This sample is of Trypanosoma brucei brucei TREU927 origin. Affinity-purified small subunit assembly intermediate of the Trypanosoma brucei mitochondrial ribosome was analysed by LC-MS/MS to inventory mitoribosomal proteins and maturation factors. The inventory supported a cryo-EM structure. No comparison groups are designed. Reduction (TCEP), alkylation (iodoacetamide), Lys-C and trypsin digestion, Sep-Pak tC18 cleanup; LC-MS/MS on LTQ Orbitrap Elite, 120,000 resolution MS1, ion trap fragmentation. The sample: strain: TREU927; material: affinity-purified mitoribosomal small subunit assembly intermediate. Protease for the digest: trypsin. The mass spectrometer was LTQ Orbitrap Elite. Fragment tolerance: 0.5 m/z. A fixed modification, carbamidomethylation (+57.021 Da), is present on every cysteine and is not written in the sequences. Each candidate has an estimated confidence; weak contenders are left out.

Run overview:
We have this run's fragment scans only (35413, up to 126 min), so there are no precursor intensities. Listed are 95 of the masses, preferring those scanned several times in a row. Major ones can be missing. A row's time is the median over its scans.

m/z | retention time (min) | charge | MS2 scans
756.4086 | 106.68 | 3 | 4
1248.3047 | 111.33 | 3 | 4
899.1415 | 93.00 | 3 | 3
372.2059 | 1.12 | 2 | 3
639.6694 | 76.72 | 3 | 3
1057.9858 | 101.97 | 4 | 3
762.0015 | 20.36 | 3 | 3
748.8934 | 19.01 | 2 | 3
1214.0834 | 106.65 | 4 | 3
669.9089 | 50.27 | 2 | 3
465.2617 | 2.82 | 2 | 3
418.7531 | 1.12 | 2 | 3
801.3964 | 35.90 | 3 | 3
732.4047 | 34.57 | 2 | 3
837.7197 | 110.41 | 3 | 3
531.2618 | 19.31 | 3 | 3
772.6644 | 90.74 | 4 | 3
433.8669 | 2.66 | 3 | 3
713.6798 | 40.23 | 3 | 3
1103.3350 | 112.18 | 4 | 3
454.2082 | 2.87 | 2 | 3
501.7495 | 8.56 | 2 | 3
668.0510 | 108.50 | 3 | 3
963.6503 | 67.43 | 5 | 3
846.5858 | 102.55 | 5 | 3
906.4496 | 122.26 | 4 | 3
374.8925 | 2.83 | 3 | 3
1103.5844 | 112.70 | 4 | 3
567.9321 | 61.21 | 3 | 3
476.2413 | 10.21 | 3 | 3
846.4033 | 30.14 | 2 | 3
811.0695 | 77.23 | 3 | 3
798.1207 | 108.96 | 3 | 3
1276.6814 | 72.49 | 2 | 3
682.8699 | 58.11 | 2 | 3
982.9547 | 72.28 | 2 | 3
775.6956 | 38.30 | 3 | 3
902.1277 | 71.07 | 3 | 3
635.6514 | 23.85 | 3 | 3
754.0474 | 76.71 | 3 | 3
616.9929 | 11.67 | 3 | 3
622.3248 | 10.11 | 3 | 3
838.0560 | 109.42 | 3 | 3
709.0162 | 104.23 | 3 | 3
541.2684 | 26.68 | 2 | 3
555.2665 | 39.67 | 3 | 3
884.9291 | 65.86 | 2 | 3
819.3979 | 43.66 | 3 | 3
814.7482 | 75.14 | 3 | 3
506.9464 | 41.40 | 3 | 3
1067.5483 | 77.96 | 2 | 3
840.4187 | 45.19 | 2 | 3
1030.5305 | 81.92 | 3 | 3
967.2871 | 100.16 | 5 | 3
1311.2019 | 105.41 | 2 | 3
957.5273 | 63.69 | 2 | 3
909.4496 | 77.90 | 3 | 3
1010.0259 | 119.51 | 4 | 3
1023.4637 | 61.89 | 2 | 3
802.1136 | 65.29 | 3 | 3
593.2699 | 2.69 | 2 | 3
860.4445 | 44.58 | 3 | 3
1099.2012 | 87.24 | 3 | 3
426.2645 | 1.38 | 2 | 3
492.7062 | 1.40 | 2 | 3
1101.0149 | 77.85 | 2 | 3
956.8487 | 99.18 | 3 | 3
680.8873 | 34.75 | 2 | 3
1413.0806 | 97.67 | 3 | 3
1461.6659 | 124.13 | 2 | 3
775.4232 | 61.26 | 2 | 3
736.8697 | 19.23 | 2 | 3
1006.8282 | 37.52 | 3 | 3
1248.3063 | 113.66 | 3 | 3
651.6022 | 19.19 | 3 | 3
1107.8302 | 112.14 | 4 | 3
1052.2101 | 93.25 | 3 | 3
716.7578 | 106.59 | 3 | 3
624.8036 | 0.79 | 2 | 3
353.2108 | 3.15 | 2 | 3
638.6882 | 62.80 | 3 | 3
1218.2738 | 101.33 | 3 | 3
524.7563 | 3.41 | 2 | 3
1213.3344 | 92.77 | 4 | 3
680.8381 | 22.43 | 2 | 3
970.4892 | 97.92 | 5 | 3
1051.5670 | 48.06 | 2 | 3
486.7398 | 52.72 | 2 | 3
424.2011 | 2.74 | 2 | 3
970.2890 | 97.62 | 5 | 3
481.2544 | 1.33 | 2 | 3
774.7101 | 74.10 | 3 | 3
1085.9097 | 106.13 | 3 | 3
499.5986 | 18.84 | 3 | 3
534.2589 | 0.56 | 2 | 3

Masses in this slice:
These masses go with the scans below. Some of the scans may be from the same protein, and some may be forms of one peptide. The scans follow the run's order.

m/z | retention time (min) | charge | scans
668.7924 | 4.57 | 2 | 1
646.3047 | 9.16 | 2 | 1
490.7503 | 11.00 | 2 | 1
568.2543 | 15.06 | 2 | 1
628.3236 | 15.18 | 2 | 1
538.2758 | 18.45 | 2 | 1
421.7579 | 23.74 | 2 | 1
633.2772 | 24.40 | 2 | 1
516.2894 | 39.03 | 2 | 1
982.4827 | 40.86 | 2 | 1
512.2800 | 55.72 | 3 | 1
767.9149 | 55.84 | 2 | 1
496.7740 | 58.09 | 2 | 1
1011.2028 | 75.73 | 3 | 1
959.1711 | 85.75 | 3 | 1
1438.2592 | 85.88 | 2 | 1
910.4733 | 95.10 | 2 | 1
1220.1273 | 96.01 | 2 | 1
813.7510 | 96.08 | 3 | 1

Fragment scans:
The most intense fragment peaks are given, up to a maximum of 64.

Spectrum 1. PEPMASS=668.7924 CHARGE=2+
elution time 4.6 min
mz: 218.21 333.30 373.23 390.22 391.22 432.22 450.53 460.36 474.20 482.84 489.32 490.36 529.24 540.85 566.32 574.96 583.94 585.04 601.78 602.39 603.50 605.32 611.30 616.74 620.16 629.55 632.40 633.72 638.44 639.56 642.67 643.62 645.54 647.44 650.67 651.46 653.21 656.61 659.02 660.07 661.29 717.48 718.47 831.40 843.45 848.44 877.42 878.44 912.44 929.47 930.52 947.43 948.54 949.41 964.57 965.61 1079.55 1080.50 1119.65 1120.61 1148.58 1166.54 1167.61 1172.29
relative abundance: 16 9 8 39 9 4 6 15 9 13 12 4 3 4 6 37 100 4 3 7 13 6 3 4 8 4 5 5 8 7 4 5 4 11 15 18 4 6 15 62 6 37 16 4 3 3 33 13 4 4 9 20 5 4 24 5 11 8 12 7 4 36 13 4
Rank 1: AVSDSCGGNVGDAK 99%
Source protein: Stomatin-like protein, putative (Tb05.29K2.700, Q57VW1)
Annotation:
y2 218.21
y3 333.30
y4 390.22
y5 489.32
y6 603.50
y8 717.48
y9 877.42
y10 964.57
y10++ 482.84
y11 1079.55
y12 1166.54
y12++ 583.94
b5 460.36
b9 848.44
b10 947.43
b12 1119.65
y12-H2O 1148.58
y12-H2O++ 574.96
b6-H2O 602.39
b9-NH3 831.40
b10-H2O 929.47
b10-NH3 930.52
a5 432.22
parent-H2O++ 660.07
y4 isotope 391.22
y5 isotope 490.36
y8 isotope 718.47
y9 isotope 878.44
b10 isotope 948.54
y10 isotope 965.61
y11 isotope 1080.50
b12 isotope 1120.61
y12 isotope 1167.61

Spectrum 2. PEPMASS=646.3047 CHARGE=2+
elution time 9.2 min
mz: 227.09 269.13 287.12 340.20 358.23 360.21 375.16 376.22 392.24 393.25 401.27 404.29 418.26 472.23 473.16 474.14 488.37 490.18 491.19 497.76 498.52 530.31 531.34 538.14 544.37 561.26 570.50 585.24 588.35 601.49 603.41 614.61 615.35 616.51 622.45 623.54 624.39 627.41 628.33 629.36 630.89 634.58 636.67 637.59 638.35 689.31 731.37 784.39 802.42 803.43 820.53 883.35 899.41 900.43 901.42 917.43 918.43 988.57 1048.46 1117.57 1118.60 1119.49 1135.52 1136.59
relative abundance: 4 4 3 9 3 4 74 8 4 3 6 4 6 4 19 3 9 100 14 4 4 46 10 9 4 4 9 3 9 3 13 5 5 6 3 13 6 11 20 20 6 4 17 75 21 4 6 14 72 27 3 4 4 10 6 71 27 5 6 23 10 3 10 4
Rank 1: RSMDLQADAER 99%
Source protein: Stomatin-like protein, putative (Tb05.29K2.700, Q57VW1)
Annotation:
y5 561.26
y6 689.31
y7 802.42
y8 917.43
y9 1048.46
y10 1135.52
b5 603.41
b6 731.37
b9 988.57
b10 1117.57
y2-NH3 287.12
b2-NH3 227.09
b5-H2O 585.24
y3 or b3 375.16
b4-NH3 or y4-NH3 473.16
b4 or y4 490.18
b7-H2O or y7-H2O 784.39
b8-NH3 or y8-NH3 900.43
parent-H2O++ 637.59
y7 isotope 803.43
y8 isotope 918.43
b10 isotope 1118.60
y10 isotope 1136.59

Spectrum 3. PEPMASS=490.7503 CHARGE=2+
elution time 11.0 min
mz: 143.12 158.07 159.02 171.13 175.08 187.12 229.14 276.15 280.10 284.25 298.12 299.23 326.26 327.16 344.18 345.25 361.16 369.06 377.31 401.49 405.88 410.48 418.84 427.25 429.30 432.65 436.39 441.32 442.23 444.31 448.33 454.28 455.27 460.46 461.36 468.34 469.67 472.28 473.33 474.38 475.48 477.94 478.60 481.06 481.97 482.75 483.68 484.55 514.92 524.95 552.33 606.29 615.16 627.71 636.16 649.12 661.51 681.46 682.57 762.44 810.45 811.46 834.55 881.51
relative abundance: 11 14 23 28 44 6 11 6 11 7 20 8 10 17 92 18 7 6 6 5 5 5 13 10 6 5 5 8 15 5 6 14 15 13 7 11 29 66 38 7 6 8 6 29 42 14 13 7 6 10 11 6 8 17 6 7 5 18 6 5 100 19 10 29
Rank 1: VAEEYIEK 99%
Source protein: Stomatin-like protein, putative (Tb05.29K2.700, Q57VW1)
Annotation:
y2 276.15
y4 552.33
y5 681.46
y6 810.45
y6++ 405.88
y7 881.51
y7++ 441.32
b2 171.13
b4 429.30
b7 834.55
a2 143.12
parent-H2O++ 481.97
y5 isotope 682.57
y6 isotope 811.46

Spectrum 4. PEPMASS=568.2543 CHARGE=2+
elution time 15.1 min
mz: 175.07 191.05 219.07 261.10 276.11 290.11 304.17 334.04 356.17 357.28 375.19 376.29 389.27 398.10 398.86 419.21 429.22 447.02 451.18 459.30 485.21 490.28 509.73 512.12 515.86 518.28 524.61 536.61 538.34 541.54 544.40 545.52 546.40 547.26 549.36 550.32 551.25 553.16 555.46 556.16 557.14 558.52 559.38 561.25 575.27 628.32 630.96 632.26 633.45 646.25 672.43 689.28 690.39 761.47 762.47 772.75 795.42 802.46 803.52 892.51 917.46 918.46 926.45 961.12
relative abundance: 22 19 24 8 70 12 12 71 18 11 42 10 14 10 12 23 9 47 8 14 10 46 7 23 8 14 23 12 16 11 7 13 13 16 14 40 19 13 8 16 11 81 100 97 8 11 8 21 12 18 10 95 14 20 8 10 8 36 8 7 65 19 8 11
Against scan 2, this peptide measures about 156.10 Da lighter. Recurring here: that scan's y5, y6, y7 and y8. Moved by the same mass: scan 2's b6 to 575.27 (b5 here).
Rank 1: SMDLQADAER 99%
Source protein: Stomatin-like protein, putative (Tb05.29K2.700, Q57VW1)
Annotation:
y1 175.07
y2 304.17
y3 375.19
y4 490.28
y5 561.25
y6 689.28
y7 802.46
y8 917.46
y8++ 459.30
b2 219.07
b3 334.04
b5 575.27
b6 646.25
y5-NH3 544.40
y9-H2O++ 515.86
b4-H2O 429.22
b6-H2O 628.32
a2 191.05
a4 419.21
a5 547.26
parent-H2O++ 559.38
y3 isotope 376.29
y6 isotope 690.39
y7 isotope 803.52
y8 isotope 918.46

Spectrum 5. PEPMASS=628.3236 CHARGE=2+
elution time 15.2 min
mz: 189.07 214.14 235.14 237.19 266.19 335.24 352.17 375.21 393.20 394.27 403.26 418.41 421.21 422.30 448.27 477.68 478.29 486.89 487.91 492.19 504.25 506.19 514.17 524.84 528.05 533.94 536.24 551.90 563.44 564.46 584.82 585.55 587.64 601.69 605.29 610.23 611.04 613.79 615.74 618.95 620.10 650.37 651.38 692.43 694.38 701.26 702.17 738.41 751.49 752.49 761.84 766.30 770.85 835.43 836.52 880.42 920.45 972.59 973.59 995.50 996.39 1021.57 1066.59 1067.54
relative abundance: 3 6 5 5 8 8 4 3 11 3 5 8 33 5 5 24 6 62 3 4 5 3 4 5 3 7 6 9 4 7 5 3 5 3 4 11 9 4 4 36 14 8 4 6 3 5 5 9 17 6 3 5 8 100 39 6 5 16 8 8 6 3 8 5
Rank 1: SPVHPSSFIER 99%
Source protein: Stomatin-like protein, putative (Tb05.29K2.700, Q57VW1)
Annotation:
y4 564.46
y6 738.41
y7 835.43
y8 972.59
y8++ 486.89
y10++ 584.82
b4 421.21
b6 605.29
b7 692.43
y8-H2O++ 477.68
b3-H2O 266.19
b4-H2O 403.26
a4 393.20
parent-H2O++ 618.95
b4 isotope 422.30
y7 isotope 836.52
y8 isotope 973.59

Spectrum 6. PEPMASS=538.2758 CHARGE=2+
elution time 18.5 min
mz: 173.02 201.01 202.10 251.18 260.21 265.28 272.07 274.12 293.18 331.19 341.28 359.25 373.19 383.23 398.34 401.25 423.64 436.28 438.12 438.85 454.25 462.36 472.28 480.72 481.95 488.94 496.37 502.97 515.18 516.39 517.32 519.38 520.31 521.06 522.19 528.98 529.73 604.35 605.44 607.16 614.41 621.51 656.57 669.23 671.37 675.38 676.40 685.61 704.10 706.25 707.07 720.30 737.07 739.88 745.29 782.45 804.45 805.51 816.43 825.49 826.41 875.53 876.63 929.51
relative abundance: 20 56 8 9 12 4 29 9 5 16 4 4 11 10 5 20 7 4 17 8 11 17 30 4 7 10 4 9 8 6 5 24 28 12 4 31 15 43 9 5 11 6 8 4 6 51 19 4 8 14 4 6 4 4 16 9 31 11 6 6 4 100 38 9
Rank 1: AEAEAAAMALK 99%
Source protein: Stomatin-like protein, putative (Tb05.29K2.700, Q57VW1)
Annotation:
y2 260.21
y3 331.19
y4 462.36
y6 604.35
y7 675.38
y8 804.45
y9 875.53
y10++ 502.97
b2 201.01
b3 272.07
b4 401.25
b5 472.28
b7 614.41
b8 745.29
b9 816.43
b10 929.51
b4-H2O 383.23
b5-H2O 454.25
a2 173.02
a4 373.19
parent-H2O++ 528.98
y6 isotope 605.44
y7 isotope 676.40
y8 isotope 805.51
y9 isotope 876.63

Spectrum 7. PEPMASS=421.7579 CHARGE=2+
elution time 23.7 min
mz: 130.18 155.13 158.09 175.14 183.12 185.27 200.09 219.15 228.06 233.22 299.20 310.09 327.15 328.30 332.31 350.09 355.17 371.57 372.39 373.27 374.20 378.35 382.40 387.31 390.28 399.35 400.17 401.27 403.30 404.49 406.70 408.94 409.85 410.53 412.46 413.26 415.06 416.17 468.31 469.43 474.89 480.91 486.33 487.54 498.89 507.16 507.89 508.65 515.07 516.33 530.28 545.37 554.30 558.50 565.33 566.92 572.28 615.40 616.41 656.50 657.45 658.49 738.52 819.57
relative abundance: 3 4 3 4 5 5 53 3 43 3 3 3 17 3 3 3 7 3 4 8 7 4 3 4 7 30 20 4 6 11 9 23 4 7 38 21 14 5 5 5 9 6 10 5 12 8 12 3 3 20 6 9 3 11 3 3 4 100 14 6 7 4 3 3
Rank 1: NIVEVLR 30%
Source protein: Stomatin-like protein, putative (Tb05.29K2.700, Q57VW1), if the peptide is right
Annotation:
y1 175.14
y3 387.31
y4 516.33
y5 615.40
b2 228.06
b3 327.15
y1-NH3 158.09
b3-NH3 310.09
a2 200.09
parent-H2O++ 412.46
y5 isotope 616.41

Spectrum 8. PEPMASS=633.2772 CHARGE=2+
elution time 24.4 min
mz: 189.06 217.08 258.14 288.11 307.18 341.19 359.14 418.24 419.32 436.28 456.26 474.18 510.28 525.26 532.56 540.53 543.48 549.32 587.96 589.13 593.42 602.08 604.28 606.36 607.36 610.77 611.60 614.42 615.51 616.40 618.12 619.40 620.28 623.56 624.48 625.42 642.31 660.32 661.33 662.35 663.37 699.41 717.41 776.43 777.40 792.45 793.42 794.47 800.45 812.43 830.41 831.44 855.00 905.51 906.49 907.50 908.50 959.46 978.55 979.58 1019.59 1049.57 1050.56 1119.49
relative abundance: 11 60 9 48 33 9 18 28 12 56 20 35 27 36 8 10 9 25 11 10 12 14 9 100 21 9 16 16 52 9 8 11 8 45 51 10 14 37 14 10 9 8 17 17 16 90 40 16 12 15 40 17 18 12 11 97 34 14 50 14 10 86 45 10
Rank 1: SEAADWGIECK 99%
Source protein: Stomatin-like protein, putative (Tb05.29K2.700, Q57VW1)
Annotation:
y2 307.18
y3 436.28
y4 549.32
y5 606.36
y6 792.45
y7 907.50
y8 978.55
y9 1049.57
y9++ 525.26
b2 217.08
b3 288.11
b4 359.14
b5 474.18
b6 660.32
b7 717.41
b8 830.41
b9 959.46
b10 1119.49
y3-H2O 418.24
b4-H2O 341.19
b5-H2O 456.26
b6-H2O 642.31
b7-H2O 699.41
b8-H2O 812.43
a2 189.06
parent-H2O++ 624.48
y5 isotope 607.36
b6 isotope 661.33
y6 isotope 793.42
b8 isotope 831.44
y7 isotope 908.50
y8 isotope 979.58
y9 isotope 1050.56

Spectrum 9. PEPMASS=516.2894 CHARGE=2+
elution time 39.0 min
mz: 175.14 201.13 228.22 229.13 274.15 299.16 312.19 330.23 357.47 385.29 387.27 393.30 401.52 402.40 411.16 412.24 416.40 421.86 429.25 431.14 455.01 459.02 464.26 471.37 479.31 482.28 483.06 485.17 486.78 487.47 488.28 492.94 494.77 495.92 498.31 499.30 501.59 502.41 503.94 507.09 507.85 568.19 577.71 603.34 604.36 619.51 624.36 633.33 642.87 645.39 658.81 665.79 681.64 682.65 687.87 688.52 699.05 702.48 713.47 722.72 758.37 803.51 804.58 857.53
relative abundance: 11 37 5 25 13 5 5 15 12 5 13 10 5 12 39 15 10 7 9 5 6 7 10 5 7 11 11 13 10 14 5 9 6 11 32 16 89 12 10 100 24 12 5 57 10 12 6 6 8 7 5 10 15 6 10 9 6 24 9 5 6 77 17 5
Rank 1: DITVSELVR 99%
Source protein: Stomatin-like protein, putative (Tb05.29K2.700, Q57VW1)
Annotation:
y1 175.14
y2 274.15
y3 387.27
y5 603.34
y6 702.48
y7 803.51
y7++ 402.40
y8++ 459.02
b2 229.13
b3 330.23
b4 429.25
b6 645.39
b7 758.37
b8 857.53
b3-H2O 312.19
b4-H2O 411.16
b5-H2O 498.31
a2 201.13
parent-H2O++ 507.09
b4-H2O isotope 412.24
y5 isotope 604.36
y7 isotope 804.58

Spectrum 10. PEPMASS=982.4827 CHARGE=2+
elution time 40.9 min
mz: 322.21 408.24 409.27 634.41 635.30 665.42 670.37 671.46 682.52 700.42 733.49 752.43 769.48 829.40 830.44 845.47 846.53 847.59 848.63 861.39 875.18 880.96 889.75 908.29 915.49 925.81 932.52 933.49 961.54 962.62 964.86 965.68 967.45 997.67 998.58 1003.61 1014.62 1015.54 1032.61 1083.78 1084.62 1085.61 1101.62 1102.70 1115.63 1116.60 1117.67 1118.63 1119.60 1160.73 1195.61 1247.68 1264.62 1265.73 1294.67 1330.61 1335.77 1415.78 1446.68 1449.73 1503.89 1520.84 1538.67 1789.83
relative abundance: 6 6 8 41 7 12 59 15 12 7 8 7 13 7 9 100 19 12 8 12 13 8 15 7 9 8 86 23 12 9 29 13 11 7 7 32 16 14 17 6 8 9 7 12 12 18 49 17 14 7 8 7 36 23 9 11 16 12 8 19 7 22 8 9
Rank 1: SVGTVANAFNASPNPQSFR 99%
Source protein: Stomatin-like protein, putative (Tb05.29K2.700, Q57VW1)
Annotation:
y2 322.21
y3 409.27
y5 634.41
y7 845.47
y8 932.52
y9 1003.61
y10 1117.67
y11 1264.62
y12 1335.77
y13 1449.73
y14 1520.84
y17++ 889.75
b8 700.42
b10 961.54
b11 1032.61
b14 1330.61
b18 1789.83
y8-NH3 915.49
y11-NH3 1247.68
y14-NH3 1503.89
b8-H2O 682.52
b9-H2O 829.40
b9-NH3 830.44
b11-H2O 1014.62
b12-H2O 1101.62
y5 isotope 635.30
y7 isotope 846.53
y8 isotope 933.49
b10 isotope 962.62
y10 isotope 1118.63
y11 isotope 1265.73

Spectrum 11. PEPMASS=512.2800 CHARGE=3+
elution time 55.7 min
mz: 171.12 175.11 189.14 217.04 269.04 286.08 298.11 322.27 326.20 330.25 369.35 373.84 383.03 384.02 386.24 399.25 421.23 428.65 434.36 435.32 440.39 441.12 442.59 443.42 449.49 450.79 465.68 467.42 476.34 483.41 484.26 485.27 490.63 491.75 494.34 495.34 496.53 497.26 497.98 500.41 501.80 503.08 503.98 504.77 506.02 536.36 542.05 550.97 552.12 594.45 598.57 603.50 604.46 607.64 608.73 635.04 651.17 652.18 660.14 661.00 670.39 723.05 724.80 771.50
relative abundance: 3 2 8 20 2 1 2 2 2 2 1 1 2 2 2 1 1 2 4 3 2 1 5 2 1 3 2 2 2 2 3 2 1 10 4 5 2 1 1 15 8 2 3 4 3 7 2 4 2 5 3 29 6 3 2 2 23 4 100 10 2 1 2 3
Rank 1: SEIGRLDLDTLFR 99%
Source protein: Stomatin-like protein, putative (Tb05.29K2.700, Q57VW1)
Annotation:
y1 175.11
y2 322.27
y4 536.36
y5 651.17
y10++ 603.50
y11++ 660.14
b2 217.04
b3 330.25
b7 771.50
b9++ 500.41
b10++ 550.97
a2 189.14
b9-NH3++ or b9-H2O++ 491.75
y5 isotope 652.18

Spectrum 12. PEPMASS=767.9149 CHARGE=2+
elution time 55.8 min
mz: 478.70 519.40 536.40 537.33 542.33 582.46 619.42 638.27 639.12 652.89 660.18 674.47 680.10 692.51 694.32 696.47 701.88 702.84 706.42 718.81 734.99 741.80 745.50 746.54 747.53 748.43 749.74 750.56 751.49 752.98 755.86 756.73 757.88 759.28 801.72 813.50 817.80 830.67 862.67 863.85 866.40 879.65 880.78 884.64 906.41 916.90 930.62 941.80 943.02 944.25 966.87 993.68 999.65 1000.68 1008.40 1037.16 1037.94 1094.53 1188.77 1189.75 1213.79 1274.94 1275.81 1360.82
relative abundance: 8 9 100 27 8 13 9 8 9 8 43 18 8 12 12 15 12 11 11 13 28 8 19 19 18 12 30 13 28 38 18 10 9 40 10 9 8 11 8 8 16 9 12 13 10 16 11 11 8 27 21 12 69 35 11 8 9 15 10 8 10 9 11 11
Rank 1: SEIGRLDLDTLFR 99%
Source protein: Stomatin-like protein, putative (Tb05.29K2.700, Q57VW1)
Annotation:
y4 536.40
y7 879.65
y11++ 660.18
b8 884.64
b9 999.65
b11 1213.79
b12 1360.82
y4-NH3 519.40
y10-NH3 1188.77
parent-H2O++ 759.28
y4 isotope 537.33
b9 isotope 1000.68
y10-NH3 isotope 1189.75

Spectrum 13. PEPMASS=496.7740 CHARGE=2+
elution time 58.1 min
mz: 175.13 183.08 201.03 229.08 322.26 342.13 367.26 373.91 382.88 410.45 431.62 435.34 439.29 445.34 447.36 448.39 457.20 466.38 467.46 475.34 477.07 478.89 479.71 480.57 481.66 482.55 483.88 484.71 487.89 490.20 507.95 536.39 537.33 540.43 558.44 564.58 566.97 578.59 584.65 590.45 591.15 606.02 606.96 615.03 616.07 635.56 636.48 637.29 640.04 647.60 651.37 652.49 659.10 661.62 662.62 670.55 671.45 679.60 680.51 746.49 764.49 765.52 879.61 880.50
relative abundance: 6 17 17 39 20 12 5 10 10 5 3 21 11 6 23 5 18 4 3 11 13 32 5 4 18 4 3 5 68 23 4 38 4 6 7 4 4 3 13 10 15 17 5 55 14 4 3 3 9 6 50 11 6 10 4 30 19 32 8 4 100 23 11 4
Relative to scan 12, this peptide measures about 542.28 Da lighter. Shared peaks include that scan's y4 and y7. Moved by the same mass: that scan's b8 to 342.13 (b3 here), b9 to 457.20 (b4 here), b11 to 671.45 (b6 here).
Rank 1: LDLDTLFR 99%
Source protein: Stomatin-like protein, putative (Tb05.29K2.700, Q57VW1)
Annotation:
y1 175.13
y2 322.26
y3 435.34
y4 536.39
y5 651.37
y6 764.49
y6++ 382.88
y7 879.61
b2 229.08
b3 342.13
b4 457.20
b5 558.44
b6 671.45
y6-H2O 746.49
y6-H2O++ 373.91
b4-H2O 439.29
b5-H2O 540.43
a2 201.03
parent-H2O++ 487.89
y4 isotope 537.33
y5 isotope 652.49
y6 isotope 765.52
y7 isotope 880.50

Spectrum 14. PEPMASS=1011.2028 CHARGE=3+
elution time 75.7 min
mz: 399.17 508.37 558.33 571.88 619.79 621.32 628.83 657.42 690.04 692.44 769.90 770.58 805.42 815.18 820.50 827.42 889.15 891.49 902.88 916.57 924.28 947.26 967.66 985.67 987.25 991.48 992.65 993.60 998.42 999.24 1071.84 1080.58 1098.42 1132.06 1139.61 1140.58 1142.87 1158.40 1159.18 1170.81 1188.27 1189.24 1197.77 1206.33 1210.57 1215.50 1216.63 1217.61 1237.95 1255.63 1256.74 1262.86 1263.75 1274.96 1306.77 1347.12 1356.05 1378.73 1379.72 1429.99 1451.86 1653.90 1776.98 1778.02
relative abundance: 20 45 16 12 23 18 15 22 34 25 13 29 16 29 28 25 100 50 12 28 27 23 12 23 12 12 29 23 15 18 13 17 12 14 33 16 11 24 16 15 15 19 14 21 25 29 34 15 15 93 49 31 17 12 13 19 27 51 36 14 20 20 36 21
Rank 1: RSNTVVLGGGGSGLPVSDPAAFTAQALSVFR 99%
Source protein: Stomatin-like protein, putative (Tb05.29K2.700, Q57VW1)
Annotation:
y4 508.37
y5 621.32
y6 692.44
y7 820.50
y8 891.49
y9 992.65
y10 1139.61
y11 1210.57
y13 1378.73
y13++ 690.04
y17 1776.98
y17++ 889.15
y24++ 1132.06
y25++ 1188.27
y26++ 1237.95
b5 558.33
b6 657.42
b11 998.42
b13++ 571.88
b14 1255.63
b14++ 628.83
b16 1451.86
b17++ 769.90
b18 1653.90
b21++ 947.26
b25++ 1170.81
b26++ 1206.33
b27++ 1262.86
b29++ 1356.05
b8 or b18++ 827.42
y9 isotope 993.60
y10 isotope 1140.58
b14 isotope 1256.74
y13 isotope 1379.72
y17 isotope 1778.02

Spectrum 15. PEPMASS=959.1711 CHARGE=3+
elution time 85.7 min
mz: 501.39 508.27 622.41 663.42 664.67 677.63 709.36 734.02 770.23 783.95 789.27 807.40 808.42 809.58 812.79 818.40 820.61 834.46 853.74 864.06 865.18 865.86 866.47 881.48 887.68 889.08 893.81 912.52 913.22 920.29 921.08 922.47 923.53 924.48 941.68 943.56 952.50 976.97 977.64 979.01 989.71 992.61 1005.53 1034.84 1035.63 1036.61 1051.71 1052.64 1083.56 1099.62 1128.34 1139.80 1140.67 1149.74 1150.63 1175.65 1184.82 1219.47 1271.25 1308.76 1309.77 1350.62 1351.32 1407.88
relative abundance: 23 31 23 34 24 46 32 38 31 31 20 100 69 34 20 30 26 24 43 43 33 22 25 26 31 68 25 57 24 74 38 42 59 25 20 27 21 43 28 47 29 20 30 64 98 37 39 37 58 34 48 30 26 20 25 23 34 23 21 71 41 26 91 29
Against scan 14, the neutral mass is about 156.10 Da lighter. The peaks in common include that scan's y4, y7, y9, y10 and y17++. Shifted by that mass, divided by the ion's charge: scan 14's b6 to 501.39 (b5 here), b14 to 1099.62 (b13 here), b26++ to 1128.34 (b25++ here), b27++ to 1184.82 (b26++ here).
Rank 1: SNTVVLGGGGSGLPVSDPAAFTAQALSVFR 60%
Source protein: Stomatin-like protein, putative (Tb05.29K2.700, Q57VW1), if the peptide is right
Annotation:
y4 508.27
y7 820.61
y9 992.61
y10 1139.80
y17++ 889.08
b5 501.39
b13 1099.62
b25++ 1128.34
b26++ 1184.82
b29++ 1351.32
b26-H2O++ 1175.65
y10 isotope 1140.67

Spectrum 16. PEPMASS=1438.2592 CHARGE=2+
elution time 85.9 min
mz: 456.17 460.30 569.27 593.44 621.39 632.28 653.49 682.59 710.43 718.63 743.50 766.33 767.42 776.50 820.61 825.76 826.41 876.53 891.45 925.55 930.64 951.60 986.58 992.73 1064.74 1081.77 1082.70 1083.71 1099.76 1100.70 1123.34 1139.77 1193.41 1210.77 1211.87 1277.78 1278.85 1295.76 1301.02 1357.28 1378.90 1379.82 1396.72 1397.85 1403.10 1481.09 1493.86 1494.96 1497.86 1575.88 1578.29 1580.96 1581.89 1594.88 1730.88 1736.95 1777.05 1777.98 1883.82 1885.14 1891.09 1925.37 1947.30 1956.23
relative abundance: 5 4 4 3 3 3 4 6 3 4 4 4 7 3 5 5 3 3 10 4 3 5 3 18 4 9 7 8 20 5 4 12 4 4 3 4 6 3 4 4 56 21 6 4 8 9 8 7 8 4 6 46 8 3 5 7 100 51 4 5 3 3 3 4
Compared with scan 14, the neutral mass is about 156.08 Da lighter. The peaks in common include scan 14's y5, y7, y8, y9, y10, y11, y13 and y17. Shifted by that mass: that scan's b14 to 1099.76 (b13 here), b16 to 1295.76 (b15 here), b18 to 1497.86 (b17 here).
Rank 1: SNTVVLGGGGSGLPVSDPAAFTAQALSVFR 90%
Source protein: Stomatin-like protein, putative (Tb05.29K2.700, Q57VW1)
Annotation:
y5 621.39
y7 820.61
y8 891.45
y9 992.73
y10 1139.77
y11 1210.77
y13 1378.90
y14 1493.86
y15 1580.96
y17 1777.05
y19 1947.30
b12 986.58
b13 1099.76
b15 1295.76
b17 1497.86
b18 1594.88
b20 1736.95
b7-H2O 653.49
b8-H2O 710.43
b13-H2O 1081.77
b15-H2O 1277.78
b13 isotope 1100.70
y11 isotope 1211.87
y13 isotope 1379.82
y14 isotope 1494.96
y15 isotope 1581.89
y17 isotope 1777.98

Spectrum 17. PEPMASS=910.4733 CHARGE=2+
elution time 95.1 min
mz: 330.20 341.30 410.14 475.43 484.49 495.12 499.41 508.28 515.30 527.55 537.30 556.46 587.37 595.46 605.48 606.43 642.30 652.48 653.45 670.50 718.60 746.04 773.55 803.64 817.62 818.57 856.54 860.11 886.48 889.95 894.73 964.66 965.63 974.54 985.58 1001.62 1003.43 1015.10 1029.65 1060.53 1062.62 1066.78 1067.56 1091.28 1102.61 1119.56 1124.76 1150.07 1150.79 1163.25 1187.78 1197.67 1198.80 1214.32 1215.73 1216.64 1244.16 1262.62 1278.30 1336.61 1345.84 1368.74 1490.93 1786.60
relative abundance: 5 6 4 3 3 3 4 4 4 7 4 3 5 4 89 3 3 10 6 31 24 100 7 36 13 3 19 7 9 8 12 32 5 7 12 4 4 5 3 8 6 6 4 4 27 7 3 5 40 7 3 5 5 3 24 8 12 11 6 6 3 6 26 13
Rank 1: TLDPGWWFVIPFVDK 99%
Source protein: Stomatin-like protein, putative (Tb05.29K2.700, Q57VW1)
Annotation:
y4 508.28
y5 605.48
y6 718.60
y7 817.62
y8 964.66
y9 1150.79
y12 1490.93
y12++ 746.04
y13++ 803.64
y14++ 860.11
b3 330.20
b5 484.49
b6 670.50
b7 856.54
b9 1102.61
b10 1215.73
y5-H2O 587.37
b6-H2O 652.48
b8-H2O 985.58
b10-H2O 1197.67
a10 1187.78
y5 isotope 606.43
y7 isotope 818.57
y8 isotope 965.63
b10 isotope 1216.64

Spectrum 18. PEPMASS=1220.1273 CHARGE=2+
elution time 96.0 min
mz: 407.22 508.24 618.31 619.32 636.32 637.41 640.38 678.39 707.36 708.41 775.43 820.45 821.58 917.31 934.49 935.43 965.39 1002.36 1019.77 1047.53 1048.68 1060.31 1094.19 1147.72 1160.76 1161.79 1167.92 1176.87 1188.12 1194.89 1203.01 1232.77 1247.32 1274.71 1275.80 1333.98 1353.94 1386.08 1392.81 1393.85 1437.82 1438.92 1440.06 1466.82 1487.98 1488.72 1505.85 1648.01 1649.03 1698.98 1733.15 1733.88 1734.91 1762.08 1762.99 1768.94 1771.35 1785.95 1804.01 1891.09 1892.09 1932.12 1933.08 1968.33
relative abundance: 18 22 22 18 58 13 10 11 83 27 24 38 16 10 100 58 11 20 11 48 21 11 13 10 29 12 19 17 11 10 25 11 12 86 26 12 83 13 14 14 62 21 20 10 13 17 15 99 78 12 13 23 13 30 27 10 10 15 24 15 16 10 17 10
Rank 1: ASYNIENPIYNLLNLAQTTMR 90%
Source protein: Stomatin-like protein, putative (Tb05.29K2.700, Q57VW1)
Annotation:
y3 407.22
y4 508.24
y5 636.32
y6 707.36
y7 820.45
y8 934.49
y9 1047.53
y10 1160.76
y11 1274.71
y12 1437.82
y14 1648.01
y15 1762.08
y16 1891.09
b6 678.39
b12 1392.81
b13 1505.85
b16 1804.01
b17 1932.12
y5-H2O 618.31
b7-NH3 775.43
b13-NH3 1488.72
b16-H2O 1785.95
y5 isotope 637.41
y6 isotope 708.41
y7 isotope 821.58
y8 isotope 935.43
y9 isotope 1048.68
y10 isotope 1161.79
y11 isotope 1275.80
b12 isotope 1393.85
y12 isotope 1438.92
y14 isotope 1649.03
y15 isotope 1762.99
y16 isotope 1892.09

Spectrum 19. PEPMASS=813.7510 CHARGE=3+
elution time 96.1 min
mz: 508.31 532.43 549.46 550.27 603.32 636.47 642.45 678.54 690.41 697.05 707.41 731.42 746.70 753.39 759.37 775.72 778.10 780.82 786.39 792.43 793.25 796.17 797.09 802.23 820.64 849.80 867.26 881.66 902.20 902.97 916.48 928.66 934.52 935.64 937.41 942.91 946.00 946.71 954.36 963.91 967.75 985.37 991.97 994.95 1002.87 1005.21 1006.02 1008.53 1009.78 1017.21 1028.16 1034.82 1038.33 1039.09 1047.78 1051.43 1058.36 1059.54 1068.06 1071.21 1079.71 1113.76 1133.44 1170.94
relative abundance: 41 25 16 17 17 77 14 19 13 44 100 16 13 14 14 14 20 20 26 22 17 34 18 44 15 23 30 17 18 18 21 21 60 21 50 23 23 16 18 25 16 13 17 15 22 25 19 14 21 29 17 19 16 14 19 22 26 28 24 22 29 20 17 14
Same neutral mass as scan 18, in a different charge state and at about the same time. Shared peaks include scan 18's y4, y5, y6 and y8.
Rank 1: ASYNIENPIYNLLNLAQTTMR 99%
Source protein: Stomatin-like protein, putative (Tb05.29K2.700, Q57VW1)
Annotation:
y4 508.31
y5 636.47
y6 707.41
y8 934.52
y15++ 881.66
y16++ 946.00
y17++ 1002.87
y18++ 1059.54
b7 792.43
b12++ 697.05
b15++ 867.26
b18++ 1017.21
y6-NH3 690.41
y8-H2O 916.48
y8 isotope 935.64

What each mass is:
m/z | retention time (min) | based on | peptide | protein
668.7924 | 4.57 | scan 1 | AVSDSCGGNVGDAK | Tb05.29K2.700
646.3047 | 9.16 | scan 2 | RSMDLQADAER | Tb05.29K2.700
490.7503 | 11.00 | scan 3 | VAEEYIEK | Tb05.29K2.700
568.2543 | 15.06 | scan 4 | SMDLQADAER | Tb05.29K2.700
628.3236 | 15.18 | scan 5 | SPVHPSSFIER | Tb05.29K2.700
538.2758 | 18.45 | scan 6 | AEAEAAAMALK | Tb05.29K2.700
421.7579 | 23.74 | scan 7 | NIVEVLR (only a guess) | Tb05.29K2.700, if the peptide is right
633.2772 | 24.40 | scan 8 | SEAADWGIECK | Tb05.29K2.700
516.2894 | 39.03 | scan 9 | DITVSELVR | Tb05.29K2.700
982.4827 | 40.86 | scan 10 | SVGTVANAFNASPNPQSFR | Tb05.29K2.700
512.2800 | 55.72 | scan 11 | SEIGRLDLDTLFR | Tb05.29K2.700
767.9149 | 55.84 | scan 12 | SEIGRLDLDTLFR | Tb05.29K2.700
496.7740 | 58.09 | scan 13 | LDLDTLFR | Tb05.29K2.700
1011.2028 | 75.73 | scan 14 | RSNTVVLGGGGSGLPVSDPAAFTAQALSVFR | Tb05.29K2.700
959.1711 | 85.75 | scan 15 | SNTVVLGGGGSGLPVSDPAAFTAQALSVFR (uncertain) | Tb05.29K2.700, if the peptide is right
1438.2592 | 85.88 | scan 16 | SNTVVLGGGGSGLPVSDPAAFTAQALSVFR | Tb05.29K2.700
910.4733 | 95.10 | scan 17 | TLDPGWWFVIPFVDK | Tb05.29K2.700
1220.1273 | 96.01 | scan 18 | ASYNIENPIYNLLNLAQTTMR | Tb05.29K2.700
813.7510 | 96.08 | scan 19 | ASYNIENPIYNLLNLAQTTMR | Tb05.29K2.700

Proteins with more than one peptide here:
- Scans 1, 2, 3, 4, 5, 6, 8, 9, 10, 11, 12, 13, 14, 16, 17, 18 and 19: 15 peptides of Stomatin-like protein, putative (Tb05.29K2.700, Q57VW1). These scans cover residues 163-173, 200-214, 257-290, 305-315, 321-340, 382-392, 399-417, 424-431 and 438-482 of its 531 residues. Scans 7 and 15 may belong here too.